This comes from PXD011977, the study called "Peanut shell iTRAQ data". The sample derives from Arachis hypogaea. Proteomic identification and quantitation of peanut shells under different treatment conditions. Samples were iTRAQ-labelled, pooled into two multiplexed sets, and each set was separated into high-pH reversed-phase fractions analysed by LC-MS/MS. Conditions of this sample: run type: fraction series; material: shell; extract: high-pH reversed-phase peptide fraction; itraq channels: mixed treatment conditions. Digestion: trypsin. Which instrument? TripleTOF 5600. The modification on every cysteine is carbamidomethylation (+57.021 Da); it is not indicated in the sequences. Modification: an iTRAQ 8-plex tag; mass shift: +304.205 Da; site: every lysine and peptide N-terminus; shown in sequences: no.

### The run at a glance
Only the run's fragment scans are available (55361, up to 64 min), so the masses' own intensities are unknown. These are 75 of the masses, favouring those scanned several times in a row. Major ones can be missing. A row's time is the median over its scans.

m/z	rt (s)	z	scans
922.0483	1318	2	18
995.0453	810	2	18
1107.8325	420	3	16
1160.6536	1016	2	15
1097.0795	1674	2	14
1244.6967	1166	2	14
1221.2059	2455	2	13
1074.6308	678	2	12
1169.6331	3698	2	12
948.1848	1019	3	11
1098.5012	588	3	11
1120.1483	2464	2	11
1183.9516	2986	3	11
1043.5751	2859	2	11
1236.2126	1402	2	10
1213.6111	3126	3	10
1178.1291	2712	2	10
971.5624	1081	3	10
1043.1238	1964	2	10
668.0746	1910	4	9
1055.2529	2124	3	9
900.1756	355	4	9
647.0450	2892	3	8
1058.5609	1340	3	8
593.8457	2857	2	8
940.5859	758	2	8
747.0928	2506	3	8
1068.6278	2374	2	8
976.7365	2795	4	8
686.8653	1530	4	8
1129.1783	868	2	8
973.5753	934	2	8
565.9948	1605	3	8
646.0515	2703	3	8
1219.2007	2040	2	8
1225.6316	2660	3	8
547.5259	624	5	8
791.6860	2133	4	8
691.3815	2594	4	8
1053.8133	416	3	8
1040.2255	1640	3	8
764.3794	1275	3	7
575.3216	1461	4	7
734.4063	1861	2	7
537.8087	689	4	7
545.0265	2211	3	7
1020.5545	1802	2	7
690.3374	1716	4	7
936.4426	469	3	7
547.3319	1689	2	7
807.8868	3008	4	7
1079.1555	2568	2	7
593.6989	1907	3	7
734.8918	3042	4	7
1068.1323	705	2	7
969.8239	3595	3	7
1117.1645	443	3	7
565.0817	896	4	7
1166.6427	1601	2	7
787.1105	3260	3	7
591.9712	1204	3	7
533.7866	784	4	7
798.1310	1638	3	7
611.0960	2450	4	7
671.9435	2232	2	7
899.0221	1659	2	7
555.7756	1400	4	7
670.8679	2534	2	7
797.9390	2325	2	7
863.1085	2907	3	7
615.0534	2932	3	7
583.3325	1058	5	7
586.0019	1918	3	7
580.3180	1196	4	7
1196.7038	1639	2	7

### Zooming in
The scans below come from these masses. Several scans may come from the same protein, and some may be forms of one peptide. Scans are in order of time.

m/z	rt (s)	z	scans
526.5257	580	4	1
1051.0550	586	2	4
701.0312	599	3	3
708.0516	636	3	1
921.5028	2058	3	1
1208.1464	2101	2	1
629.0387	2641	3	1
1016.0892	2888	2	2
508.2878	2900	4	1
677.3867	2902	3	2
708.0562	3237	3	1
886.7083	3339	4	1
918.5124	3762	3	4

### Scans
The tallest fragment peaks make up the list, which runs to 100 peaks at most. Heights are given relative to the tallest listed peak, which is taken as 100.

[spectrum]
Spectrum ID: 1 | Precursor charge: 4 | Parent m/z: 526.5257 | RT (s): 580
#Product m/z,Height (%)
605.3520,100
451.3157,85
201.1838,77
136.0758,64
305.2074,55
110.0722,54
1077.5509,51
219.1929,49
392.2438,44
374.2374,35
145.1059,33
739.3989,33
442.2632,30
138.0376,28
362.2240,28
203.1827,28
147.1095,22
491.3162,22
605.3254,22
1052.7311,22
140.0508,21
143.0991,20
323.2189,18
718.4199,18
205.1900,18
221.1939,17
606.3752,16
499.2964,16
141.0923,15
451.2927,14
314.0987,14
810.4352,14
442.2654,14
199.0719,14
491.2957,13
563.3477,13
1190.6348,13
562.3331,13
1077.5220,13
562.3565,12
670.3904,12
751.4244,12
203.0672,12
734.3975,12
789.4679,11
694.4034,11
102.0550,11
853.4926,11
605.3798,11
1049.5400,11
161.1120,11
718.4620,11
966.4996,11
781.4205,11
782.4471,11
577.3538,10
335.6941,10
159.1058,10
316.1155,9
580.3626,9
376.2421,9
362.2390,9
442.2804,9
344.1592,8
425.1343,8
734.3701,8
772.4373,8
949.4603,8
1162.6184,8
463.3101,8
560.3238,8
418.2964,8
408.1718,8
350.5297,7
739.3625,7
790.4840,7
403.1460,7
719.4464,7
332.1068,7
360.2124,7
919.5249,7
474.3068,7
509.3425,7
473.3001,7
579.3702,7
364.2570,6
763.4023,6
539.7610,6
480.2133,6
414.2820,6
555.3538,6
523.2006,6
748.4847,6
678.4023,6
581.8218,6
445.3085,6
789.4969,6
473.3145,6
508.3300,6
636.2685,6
Interpreted peaks: 102.0550 (imm. E) | 314.0987 (internal EDS-H2O) | 332.1068 (internal EDS) | 364.2570 (a1) | 392.2438 (b1) | 403.1460 (internal AEDS) | 451.3157 (y1) | 463.3101 (a2) | 473.3001 (b2-H2O) | 491.3162 (b2) | 562.3565 (y2-NH3) | 577.3538 (a3) | 579.3702 (y2) | 605.3520 (b3) | 694.4034 (y3) | 772.4373 (b5-NH3) | 781.4205 (y4) | 789.4679 (b5)
Best candidate: SVNLAEDSEASDQK with an M+2 precursor [99%]
Protein: Hcy-binding domain-containing protein (Ahy_A06g026462, A0A445CKI1)

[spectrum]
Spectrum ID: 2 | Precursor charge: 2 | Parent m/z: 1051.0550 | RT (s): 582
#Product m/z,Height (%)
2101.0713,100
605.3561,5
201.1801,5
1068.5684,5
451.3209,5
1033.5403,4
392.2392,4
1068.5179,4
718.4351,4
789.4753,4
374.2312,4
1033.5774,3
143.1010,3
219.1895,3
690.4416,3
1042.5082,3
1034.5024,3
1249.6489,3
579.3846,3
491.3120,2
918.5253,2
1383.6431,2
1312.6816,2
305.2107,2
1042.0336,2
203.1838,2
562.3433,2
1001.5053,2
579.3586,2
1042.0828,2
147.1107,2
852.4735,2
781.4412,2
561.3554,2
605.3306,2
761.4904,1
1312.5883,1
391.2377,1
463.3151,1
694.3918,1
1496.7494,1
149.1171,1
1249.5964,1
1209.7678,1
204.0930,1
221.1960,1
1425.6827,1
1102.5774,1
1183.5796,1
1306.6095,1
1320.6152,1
Interpreted peaks: 305.2107 (intact tag) | 392.2392 (b1) | 451.3209 (y1) | 463.3151 (a2) | 491.3120 (b2) | 562.3433 (y2-NH3) | 579.3846 (y2) | 605.3561 (b3) | 690.4416 (a4) | 694.3918 (y3) | 718.4351 (b4) | 781.4412 (y4) | 789.4753 (b5) | 852.4735 (y5) | 918.5253 (b6) | 1033.5403 (b7) | 1042.0336 (precursor-H2O^2) | 1068.5684 (y7) | 1102.5774 (b8-H2O) | 1183.5796 (y8) | 1249.5964 (b9) | 1383.6431 (y10) | 1496.7494 (y11)
Best candidate: SVNLAEDSEASDQK [99%]
Protein: Hcy-binding domain-containing protein (Ahy_A06g026462, A0A445CKI1)

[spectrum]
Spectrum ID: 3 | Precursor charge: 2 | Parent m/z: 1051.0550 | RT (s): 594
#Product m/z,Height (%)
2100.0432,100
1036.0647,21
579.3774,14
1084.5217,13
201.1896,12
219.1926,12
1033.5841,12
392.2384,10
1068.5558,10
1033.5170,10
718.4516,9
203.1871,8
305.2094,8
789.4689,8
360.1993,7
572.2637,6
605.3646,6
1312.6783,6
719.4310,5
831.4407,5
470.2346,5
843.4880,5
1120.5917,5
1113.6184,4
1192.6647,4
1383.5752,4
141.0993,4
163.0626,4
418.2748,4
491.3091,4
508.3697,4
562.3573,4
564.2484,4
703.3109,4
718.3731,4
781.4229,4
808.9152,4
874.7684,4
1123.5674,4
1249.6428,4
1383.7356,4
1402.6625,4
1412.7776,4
The same precursor as scan 2 and at about the same time. Recurring here: scan 2's b1, b2, b3, b4, b5, y2, y4 and y7.
Interpreted peaks: 392.2384 (b1) | 491.3091 (b2) | 562.3573 (y2-NH3) | 579.3774 (y2) | 605.3646 (b3) | 718.4516 (b4) | 781.4229 (y4) | 789.4689 (b5) | 1068.5558 (y7) | 1120.5917 (b8) | 1249.6428 (b9)
Best candidate: SVNLAEDSEASDQK [99%]
Protein: Hcy-binding domain-containing protein (Ahy_A06g026462, A0A445CKI1)

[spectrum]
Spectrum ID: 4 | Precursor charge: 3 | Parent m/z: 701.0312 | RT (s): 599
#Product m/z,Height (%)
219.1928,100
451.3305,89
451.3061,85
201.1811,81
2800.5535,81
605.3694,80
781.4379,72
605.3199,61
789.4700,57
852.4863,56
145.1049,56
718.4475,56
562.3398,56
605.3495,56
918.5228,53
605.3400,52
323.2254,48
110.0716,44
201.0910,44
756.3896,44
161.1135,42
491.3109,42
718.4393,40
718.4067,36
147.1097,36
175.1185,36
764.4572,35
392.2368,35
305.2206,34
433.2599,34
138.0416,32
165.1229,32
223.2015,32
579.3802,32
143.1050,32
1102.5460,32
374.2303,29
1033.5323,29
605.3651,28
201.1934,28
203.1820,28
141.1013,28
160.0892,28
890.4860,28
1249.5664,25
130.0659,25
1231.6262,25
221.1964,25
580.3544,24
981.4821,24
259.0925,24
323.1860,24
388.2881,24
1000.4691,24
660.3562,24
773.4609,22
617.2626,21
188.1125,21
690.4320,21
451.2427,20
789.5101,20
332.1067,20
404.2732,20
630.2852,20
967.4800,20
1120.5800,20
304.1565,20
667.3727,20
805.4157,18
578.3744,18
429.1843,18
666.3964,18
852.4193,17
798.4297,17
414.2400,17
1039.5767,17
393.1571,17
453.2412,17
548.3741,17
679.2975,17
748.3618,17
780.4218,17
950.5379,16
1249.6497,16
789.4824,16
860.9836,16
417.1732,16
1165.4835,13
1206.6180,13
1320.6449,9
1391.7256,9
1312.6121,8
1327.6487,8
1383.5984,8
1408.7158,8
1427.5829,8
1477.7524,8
The same neutral mass as scan 2, in a different charge state and at about the same time. Shared peaks include that scan's b3, b4, b5, b6, b7, y2, y4 and y5.
Interpreted peaks: 491.3109 (b2) | 562.3398 (y2-NH3) | 579.3802 (y2) | 605.3495 (b3) | 718.4393 (b4) | 781.4379 (y4) | 789.4824 (b5) | 852.4863 (y5) | 918.5228 (b6) | 1033.5323 (b7) | 1120.5800 (b8) | 1231.6262 (b9-H2O) | 1312.6121 (y9) | 1320.6449 (b10)
Best candidate: SVNLAEDSEASDQK [99%]
Protein: Hcy-binding domain-containing protein (Ahy_A06g026462, A0A445CKI1)

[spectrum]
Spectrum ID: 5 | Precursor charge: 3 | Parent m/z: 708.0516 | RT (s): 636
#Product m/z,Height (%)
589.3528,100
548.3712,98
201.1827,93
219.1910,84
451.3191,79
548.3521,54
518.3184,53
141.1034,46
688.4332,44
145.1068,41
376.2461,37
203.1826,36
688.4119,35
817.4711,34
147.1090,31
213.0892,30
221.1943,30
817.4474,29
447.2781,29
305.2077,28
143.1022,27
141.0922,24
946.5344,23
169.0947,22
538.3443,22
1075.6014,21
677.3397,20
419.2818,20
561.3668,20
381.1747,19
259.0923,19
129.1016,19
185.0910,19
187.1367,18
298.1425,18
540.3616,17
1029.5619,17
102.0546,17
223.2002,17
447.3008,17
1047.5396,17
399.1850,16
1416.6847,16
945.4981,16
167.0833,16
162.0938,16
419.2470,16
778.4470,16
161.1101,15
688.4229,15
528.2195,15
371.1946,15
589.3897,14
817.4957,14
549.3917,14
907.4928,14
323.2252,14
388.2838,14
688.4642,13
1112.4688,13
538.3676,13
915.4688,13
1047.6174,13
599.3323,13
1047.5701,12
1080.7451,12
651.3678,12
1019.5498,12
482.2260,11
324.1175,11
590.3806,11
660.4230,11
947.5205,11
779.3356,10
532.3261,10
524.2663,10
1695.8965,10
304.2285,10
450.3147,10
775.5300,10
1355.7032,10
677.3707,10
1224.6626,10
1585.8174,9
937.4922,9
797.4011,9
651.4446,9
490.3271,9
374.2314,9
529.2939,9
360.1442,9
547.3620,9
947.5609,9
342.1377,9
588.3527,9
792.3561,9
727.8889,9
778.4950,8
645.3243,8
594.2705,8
Interpreted peaks: 102.0546 (imm. E) | 376.2461 (b1) | 399.1850 (internal ETPA) | 419.2818 (a2) | 447.2781 (b2) | 451.3191 (y1) | 490.3271 (a3) | 518.3184 (b3) | 529.2939 (y7-H2O^2) | 548.3712 (y2) | 561.3668 (a4) | 589.3528 (b4) | 688.4332 (b5) | 778.4470 (y4) | 817.4711 (b6) | 907.4928 (y5) | 1029.5619 (b8-H2O) | 1047.5701 (b8) | 1075.6014 (y7) | 1416.6847 (y10-H2O)
Best candidate: AAAAVEETPAETEPK [99%]
Protein: Ubiquitin fusion degradation protein (Ahy_B03g062462, A0A444ZU76)

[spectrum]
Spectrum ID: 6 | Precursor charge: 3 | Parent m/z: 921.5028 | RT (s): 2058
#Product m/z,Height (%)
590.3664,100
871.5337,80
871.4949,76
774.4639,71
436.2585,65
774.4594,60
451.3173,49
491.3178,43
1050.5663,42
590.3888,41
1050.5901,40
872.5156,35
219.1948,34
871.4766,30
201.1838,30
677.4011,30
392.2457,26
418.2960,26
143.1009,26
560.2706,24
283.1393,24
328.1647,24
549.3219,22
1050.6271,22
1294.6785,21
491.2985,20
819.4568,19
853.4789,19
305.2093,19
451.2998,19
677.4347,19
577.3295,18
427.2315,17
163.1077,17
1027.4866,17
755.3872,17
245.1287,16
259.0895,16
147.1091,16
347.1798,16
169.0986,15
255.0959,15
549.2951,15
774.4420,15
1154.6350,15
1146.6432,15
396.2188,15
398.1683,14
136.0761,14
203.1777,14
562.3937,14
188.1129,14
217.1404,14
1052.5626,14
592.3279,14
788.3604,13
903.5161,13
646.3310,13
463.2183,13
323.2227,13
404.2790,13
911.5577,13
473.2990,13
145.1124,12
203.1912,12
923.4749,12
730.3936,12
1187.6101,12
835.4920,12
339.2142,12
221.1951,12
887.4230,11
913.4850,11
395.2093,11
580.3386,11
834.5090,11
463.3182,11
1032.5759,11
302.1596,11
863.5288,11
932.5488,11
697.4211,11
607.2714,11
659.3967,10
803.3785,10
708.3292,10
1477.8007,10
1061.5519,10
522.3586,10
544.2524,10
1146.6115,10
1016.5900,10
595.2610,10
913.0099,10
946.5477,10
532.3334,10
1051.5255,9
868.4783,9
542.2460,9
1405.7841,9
Interpreted peaks: 283.1393 (internal PAN) | 339.2142 (y3^2) | 392.2457 (b1) | 398.1683 (internal DPAN) | 436.2585 (y5^2) | 451.3173 (y1) | 463.2183 (internal FTVD) | 463.3182 (a2) | 473.2990 (b2-H2O) | 491.3178 (b2) | 560.2706 (internal PFTVD) | 562.3937 (a3) | 577.3295 (y8^2) | 590.3888 (b3) | 659.3967 (y3-H2O) | 677.4011 (y3) | 774.4639 (y4) | 834.5090 (b5) | 871.5337 (y5) | 903.5161 (b6-H2O) | 1032.5759 (b7-H2O) | 1050.5663 (b7) | 1294.6785 (b9)
Best candidate: SVVPFSEPFTVDPANPPPEK [99%]
Protein: NAD(P)-binding domain-containing protein (Ahy_B03g061681, A0A444ZRI4)

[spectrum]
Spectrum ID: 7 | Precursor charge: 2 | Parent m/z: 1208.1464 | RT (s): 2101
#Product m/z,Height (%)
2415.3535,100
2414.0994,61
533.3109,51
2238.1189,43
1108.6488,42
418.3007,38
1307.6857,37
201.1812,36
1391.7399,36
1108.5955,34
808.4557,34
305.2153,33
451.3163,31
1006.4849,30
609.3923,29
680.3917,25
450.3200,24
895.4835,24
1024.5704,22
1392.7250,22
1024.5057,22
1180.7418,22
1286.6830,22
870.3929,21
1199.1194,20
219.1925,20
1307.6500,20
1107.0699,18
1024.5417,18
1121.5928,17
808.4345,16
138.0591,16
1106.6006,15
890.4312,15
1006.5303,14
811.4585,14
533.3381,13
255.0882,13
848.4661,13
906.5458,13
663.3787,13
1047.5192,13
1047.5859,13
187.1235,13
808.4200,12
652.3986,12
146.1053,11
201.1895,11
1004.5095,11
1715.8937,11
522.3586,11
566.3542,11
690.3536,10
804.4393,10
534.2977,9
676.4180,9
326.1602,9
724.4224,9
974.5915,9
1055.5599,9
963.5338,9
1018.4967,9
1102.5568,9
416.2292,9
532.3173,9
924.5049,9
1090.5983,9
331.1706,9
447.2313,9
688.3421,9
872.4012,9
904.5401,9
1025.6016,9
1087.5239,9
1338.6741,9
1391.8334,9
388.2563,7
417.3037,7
Interpreted peaks: 305.2153 (intact tag) | 418.3007 (b1) | 451.3163 (y1) | 522.3586 (y2) | 609.3923 (y3) | 652.3986 (a3) | 680.3917 (b3) | 724.4224 (y4) | 808.4557 (b4) | 811.4585 (y5) | 895.4835 (b5) | 1006.5303 (b6-H2O) | 1024.5417 (b6) | 1090.5983 (y8-H2O) | 1108.5955 (y8) | 1121.5928 (b7) | 1199.1194 (precursor-H2O^2) | 1307.6500 (b8) | 1391.7399 (y10)
Best candidate: IDFQSEPWPSISDSAK [99%]
Protein: non-specific serine/threonine protein kinase (Ahy_A03g012312, A0A445DT14)

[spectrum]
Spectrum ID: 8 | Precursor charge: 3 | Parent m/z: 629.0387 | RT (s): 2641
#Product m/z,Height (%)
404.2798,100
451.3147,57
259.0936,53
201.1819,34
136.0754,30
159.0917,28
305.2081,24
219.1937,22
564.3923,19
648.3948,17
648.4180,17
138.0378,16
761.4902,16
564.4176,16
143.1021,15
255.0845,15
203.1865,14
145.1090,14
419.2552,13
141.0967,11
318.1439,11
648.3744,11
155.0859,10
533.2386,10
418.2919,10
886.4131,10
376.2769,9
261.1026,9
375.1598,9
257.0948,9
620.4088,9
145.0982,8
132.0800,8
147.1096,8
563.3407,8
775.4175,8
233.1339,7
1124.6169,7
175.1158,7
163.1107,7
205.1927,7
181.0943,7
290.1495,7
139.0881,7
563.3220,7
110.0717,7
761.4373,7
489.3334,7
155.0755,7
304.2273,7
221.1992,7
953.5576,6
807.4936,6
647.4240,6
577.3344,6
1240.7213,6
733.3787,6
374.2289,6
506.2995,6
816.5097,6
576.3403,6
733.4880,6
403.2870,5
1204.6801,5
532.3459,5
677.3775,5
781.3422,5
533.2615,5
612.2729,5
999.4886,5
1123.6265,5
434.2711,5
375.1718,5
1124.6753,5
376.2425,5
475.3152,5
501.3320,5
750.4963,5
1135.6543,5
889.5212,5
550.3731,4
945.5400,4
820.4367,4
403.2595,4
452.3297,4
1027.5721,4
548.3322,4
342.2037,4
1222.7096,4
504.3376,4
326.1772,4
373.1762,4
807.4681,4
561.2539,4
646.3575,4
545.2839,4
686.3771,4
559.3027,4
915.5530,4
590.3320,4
Interpreted peaks: 136.0754 (imm. Y) | 159.0917 (imm. W) | 305.2081 (intact tag) | 318.1439 (internal PGY) | 376.2769 (a1) | 404.2798 (b1) | 451.3147 (y1) | 501.3320 (b2) | 564.3923 (y2) | 620.4088 (a3) | 648.3948 (b3) | 733.4880 (a4) | 750.4963 (y3) | 761.4902 (b4) | 807.4936 (y4) | 915.5530 (b6) | 953.5576 (y5-NH3) | 1027.5721 (y6) | 1124.6169 (y7) | 1135.6543 (b8)
Best candidate: VPFIPGYGWIK [99%]
Protein: Calcineurin-like phosphoesterase domain-containing protein (Ahy_B06g081635, A0A444YLN6)

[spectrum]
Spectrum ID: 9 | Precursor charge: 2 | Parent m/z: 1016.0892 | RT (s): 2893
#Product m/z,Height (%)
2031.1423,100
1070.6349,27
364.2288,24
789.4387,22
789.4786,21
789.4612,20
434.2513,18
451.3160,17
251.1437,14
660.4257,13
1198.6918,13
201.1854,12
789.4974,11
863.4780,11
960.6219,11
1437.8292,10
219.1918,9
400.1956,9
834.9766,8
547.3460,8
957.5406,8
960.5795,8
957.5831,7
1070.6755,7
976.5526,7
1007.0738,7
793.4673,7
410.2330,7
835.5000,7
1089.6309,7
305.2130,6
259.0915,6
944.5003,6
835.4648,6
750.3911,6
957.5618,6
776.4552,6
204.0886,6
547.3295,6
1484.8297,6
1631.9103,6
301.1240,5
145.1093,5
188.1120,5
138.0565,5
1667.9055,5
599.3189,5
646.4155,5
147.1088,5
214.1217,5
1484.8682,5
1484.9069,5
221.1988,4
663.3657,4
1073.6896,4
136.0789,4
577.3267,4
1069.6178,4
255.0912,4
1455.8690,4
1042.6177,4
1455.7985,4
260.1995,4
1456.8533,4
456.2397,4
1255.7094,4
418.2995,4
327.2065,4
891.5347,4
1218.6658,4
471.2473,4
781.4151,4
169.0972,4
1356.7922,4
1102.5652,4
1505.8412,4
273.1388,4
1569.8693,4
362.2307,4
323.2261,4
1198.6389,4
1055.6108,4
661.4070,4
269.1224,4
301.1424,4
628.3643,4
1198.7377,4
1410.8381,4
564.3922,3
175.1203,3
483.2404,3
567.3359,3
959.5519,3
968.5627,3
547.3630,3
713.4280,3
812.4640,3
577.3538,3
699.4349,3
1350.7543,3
Interpreted peaks: 305.2130 (intact tag) | 434.2513 (b1) | 451.3160 (y1) | 663.3657 (b3) | 750.3911 (b4) | 812.4640 (y4) | 863.4780 (b5) | 959.5519 (b6-NH3) | 976.5526 (b6) | 1007.0738 (precursor-NH3^2) | 1089.6309 (b7) | 1218.6658 (b8) | 1350.7543 (y9-NH3)
Best candidate: ETQSLILEVFDK with an M+1 precursor [80%]
Protein: Synaptotagmin (Ahy_A02g005277, A0A445E687), if the peptide is right

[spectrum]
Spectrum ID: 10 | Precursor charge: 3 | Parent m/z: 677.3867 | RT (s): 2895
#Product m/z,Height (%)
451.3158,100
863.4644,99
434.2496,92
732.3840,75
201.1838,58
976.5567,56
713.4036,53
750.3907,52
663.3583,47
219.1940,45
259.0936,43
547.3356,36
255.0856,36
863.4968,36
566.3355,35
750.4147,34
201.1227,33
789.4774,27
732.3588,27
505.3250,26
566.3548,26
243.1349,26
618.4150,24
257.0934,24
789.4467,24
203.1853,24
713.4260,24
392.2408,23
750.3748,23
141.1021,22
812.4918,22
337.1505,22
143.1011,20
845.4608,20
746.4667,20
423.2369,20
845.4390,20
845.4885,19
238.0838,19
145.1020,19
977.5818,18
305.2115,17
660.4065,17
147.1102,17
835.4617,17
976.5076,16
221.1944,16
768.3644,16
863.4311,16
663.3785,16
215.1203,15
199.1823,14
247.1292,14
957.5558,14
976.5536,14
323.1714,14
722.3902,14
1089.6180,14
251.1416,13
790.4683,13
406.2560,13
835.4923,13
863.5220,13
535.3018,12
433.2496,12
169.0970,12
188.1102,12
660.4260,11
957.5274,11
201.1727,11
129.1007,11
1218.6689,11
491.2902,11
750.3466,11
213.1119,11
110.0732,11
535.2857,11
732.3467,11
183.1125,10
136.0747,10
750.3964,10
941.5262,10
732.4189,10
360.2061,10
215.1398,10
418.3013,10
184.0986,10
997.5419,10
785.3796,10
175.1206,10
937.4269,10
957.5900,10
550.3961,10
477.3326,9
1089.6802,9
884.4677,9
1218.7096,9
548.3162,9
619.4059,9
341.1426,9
Interpreted peaks: 305.2115 (intact tag) | 406.2560 (a1) | 434.2496 (b1) | 451.3158 (y1) | 535.3018 (b2) | 566.3355 (y2) | 663.3583 (b3) | 713.4036 (y3) | 722.3902 (a4) | 732.3840 (b4-H2O) | 750.3907 (b4) | 812.4918 (y4) | 845.4608 (b5-H2O) | 863.4644 (b5) | 941.5262 (y5) | 976.5567 (b6) | 1218.6689 (b8)
Best candidate: ETQSLILEVFDK [99%]
Protein: Synaptotagmin (Ahy_A02g005277, A0A445E687)

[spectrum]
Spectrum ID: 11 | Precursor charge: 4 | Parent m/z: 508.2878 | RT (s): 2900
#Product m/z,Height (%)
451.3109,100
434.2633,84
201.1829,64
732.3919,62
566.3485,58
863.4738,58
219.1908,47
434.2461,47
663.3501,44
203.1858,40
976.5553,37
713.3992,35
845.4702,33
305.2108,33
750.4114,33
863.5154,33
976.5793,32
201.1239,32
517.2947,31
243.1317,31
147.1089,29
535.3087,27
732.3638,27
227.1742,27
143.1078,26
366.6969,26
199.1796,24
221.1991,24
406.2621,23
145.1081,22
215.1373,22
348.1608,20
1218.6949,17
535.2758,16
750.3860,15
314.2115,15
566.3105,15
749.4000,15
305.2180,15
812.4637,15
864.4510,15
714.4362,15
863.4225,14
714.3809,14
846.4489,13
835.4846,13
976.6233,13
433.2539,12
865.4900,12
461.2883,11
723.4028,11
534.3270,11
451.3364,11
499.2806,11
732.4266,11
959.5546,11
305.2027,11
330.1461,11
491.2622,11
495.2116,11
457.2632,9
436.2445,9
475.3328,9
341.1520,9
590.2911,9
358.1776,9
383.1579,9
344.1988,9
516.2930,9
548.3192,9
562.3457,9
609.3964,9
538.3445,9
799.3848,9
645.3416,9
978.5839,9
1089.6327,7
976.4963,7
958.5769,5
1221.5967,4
The same neutral mass as scan 10, in a different charge state and at about the same time. Recurring here: scan 10's b3, b4, b5, b6, b8, y1, y2 and y3.
Interpreted peaks: 305.2108 (intact tag) | 406.2621 (a1) | 434.2633 (b1) | 451.3109 (y1) | 517.2947 (b2-H2O) | 535.3087 (b2) | 566.3485 (y2) | 645.3416 (b3-H2O) | 663.3501 (b3) | 713.3992 (y3) | 732.3919 (b4-H2O) | 750.3860 (b4) | 812.4637 (y4) | 845.4702 (b5-H2O) | 846.4489 (b5-NH3) | 863.4738 (b5) | 976.5553 (b6) | 1089.6327 (b7) | 1218.6949 (b8)
Best candidate: ETQSLILEVFDK [99%]
Protein: Synaptotagmin (Ahy_A02g005277, A0A445E687)

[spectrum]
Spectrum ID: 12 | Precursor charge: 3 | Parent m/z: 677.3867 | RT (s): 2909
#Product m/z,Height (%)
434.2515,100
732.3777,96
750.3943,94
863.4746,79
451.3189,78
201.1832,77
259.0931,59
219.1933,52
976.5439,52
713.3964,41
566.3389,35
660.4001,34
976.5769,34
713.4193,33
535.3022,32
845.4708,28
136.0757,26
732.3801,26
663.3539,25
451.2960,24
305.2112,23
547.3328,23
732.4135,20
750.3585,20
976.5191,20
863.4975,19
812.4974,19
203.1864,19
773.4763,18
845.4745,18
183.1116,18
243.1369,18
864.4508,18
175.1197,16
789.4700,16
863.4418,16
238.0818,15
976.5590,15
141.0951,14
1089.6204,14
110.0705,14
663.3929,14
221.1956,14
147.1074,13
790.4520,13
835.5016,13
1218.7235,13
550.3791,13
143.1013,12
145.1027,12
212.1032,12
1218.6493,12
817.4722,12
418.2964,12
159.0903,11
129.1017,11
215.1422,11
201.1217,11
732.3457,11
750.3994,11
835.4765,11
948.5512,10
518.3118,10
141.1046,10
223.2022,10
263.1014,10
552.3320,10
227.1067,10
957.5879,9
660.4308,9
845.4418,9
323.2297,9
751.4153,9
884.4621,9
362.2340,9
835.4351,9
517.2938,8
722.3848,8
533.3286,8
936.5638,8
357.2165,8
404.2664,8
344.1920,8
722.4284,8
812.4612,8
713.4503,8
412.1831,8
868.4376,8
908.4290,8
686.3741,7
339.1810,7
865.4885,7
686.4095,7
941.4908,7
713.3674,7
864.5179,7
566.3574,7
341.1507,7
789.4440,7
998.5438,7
The same precursor as scan 10 and at about the same time. The peaks in common include that scan's b3, b4, b5, b6, y1, y2, y3 and y4.
Interpreted peaks: 305.2112 (intact tag) | 357.2165 (y3^2) | 434.2515 (b1) | 451.3189 (y1) | 517.2938 (b2-H2O) | 535.3022 (b2) | 566.3389 (y2) | 663.3539 (b3) | 713.4193 (y3) | 732.3801 (b4-H2O) | 750.3943 (b4) | 790.4520 (y11-NH3^2) | 812.4974 (y4) | 835.4765 (a5) | 845.4708 (b5-H2O) | 863.4746 (b5) | 976.5590 (b6)
Best candidate: ETQSLILEVFDK [99%]
Protein: Synaptotagmin (Ahy_A02g005277, A0A445E687)

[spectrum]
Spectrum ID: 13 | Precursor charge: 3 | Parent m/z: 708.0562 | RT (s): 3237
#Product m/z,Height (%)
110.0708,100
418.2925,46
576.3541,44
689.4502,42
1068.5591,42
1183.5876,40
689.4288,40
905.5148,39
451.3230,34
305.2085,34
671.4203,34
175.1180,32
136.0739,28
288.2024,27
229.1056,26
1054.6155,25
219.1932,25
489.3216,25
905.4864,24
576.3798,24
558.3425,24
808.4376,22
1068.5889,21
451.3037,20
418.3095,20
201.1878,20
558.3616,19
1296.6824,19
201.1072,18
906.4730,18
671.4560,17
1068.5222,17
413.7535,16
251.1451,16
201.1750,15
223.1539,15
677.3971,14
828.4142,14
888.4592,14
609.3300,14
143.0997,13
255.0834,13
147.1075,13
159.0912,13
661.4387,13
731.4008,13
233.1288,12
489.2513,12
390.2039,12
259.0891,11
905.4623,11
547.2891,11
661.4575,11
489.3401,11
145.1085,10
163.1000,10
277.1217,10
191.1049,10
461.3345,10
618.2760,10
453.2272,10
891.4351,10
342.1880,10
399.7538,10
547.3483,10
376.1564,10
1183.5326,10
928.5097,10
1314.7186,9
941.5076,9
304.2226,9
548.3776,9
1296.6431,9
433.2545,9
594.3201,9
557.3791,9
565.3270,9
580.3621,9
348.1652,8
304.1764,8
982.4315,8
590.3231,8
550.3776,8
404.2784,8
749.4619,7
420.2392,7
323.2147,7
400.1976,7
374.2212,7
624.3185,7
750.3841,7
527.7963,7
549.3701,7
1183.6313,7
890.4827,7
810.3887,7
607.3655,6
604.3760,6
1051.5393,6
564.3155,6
Interpreted peaks: 110.0708 (imm. H) | 136.0739 (imm. Y) | 175.1180 (y1) | 288.2024 (y2) | 390.2039 (internal LFE) | 413.7535 (b5^2) | 418.2925 (b1) | 461.3345 (a2) | 489.2513 (internal PMLF) | 489.3401 (b2) | 547.2891 (y4-NH3) | 548.3776 (a3) | 558.3616 (b3-H2O) | 564.3155 (y4) | 661.4575 (a4) | 677.3971 (y5) | 689.4502 (b4) | 808.4376 (y6) | 888.4592 (y7-NH3) | 905.4864 (y7) | 1051.5393 (y8-NH3) | 1054.6155 (b7) | 1068.5591 (y8) | 1183.5876 (y9) | 1296.6824 (y10) | 1314.7186 (b9)
Best candidate: LASLHIDYPMLFELR [99%]
Protein: Ubiquitin fusion degradation protein (Ahy_B03g062462, A0A444ZU76)

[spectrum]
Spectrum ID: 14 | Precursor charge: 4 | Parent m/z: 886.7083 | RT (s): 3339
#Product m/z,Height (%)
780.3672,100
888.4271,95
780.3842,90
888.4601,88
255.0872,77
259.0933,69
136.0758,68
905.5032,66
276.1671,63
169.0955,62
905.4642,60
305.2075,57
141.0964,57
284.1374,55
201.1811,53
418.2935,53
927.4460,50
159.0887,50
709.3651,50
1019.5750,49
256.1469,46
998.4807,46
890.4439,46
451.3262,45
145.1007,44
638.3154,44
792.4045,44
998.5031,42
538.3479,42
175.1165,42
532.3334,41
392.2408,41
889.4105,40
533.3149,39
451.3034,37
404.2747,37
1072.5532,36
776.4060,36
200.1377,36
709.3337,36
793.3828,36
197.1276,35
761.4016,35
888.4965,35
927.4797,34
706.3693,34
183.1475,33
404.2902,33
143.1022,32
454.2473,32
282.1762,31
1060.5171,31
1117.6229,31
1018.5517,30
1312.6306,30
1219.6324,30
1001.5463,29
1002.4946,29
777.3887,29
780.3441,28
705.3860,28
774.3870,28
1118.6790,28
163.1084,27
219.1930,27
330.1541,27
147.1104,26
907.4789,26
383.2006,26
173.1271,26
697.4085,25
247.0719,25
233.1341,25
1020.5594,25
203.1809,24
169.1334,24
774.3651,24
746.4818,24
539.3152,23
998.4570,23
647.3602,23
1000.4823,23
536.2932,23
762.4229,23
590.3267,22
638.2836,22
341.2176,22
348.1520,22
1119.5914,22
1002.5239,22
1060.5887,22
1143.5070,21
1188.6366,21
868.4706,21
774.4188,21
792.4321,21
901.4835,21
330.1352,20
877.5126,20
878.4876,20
Interpreted peaks: 159.0887 (imm. W) | 175.1165 (y1) | 305.2075 (intact tag) | 392.2408 (b1) | 638.3154 (b3) | 709.3337 (b4) | 780.3842 (b5) | 927.4460 (b6) | 998.4807 (b7) | 1312.6306 (y12)
Best candidate: SMDAAFAPAIASNIPWVAILGNHDQEGSLSR with an M+1 precursor [40%]; else SMDAAFAPAIASN[Deamidated]IPWVAILGNHDQEGSLSR [10%]; else SMDAAFAPAIASNIPWVAILGN[Deamidated]HDQEGSLSR [5%]
Protein: Calcineurin-like phosphoesterase domain-containing protein (Ahy_B06g081635, A0A444YLN6), if the peptide is right

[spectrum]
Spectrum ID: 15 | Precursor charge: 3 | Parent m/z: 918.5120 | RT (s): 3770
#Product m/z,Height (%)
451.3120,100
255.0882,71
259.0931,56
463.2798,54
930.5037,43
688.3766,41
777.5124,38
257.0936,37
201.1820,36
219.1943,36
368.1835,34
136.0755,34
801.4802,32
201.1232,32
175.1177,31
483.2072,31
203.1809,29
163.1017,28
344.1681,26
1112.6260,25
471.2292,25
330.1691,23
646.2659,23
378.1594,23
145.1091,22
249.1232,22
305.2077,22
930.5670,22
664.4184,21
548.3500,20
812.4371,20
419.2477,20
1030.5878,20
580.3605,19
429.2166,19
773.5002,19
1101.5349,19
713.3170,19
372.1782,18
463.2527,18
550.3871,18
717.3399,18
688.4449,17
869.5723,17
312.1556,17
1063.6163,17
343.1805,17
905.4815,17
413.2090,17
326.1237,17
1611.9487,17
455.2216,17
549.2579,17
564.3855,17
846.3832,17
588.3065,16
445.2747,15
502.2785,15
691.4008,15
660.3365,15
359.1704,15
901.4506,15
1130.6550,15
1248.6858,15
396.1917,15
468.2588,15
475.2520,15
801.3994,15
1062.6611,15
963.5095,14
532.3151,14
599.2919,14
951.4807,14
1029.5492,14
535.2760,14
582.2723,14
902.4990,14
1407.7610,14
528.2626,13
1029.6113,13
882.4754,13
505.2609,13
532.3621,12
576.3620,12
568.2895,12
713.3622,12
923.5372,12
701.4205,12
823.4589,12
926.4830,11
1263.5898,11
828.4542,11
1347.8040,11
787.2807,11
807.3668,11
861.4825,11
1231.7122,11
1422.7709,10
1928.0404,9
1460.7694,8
Interpreted peaks: no assignments
Best candidate: unassigned

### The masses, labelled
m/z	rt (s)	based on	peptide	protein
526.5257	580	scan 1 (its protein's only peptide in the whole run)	SVNLAEDSEASDQK with an M+2 precursor	Hcy-binding domain-containing protein (A0A445CKI1) (rests on one peptide)
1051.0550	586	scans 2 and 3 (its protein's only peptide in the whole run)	SVNLAEDSEASDQK	Hcy-binding domain-containing protein (A0A445CKI1) (rests on one peptide)
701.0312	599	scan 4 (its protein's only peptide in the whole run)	SVNLAEDSEASDQK	Hcy-binding domain-containing protein (A0A445CKI1) (rests on one peptide)
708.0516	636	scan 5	AAAAVEETPAETEPK	Ubiquitin fusion degradation protein (A0A444ZU76)
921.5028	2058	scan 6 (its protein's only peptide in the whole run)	SVVPFSEPFTVDPANPPPEK	NAD(P)-binding domain-containing protein (A0A444ZRI4) (rests on one peptide)
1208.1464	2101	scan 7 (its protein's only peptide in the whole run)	IDFQSEPWPSISDSAK	non-specific serine/threonine protein kinase (A0A445DT14) (rests on one peptide)
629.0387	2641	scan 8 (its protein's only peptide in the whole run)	VPFIPGYGWIK	Calcineurin-like phosphoesterase domain-containing protein (A0A444YLN6) (rests on one peptide)
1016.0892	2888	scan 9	ETQSLILEVFDK with an M+1 precursor (uncertain)	Synaptotagmin (A0A445E687), if the peptide is right
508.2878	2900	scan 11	ETQSLILEVFDK	Synaptotagmin (A0A445E687)
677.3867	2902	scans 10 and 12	ETQSLILEVFDK	Synaptotagmin (A0A445E687)
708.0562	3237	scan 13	LASLHIDYPMLFELR	Ubiquitin fusion degradation protein (A0A444ZU76)
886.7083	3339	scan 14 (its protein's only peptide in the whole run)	SMDAAFAPAIASNIPWVAILGNHDQEGSLSR with an M+1 precursor (only a guess)	Calcineurin-like phosphoesterase domain-containing protein (A0A444YLN6), if the peptide is right (rests on one peptide)
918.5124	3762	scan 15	no label	-

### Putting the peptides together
- Scans 5 and 13: 2 peptides of Ubiquitin fusion degradation protein (Ahy_B03g062462, A0A444ZU76). These scans cover residues 73-87 and 229-243 of its 345 residues.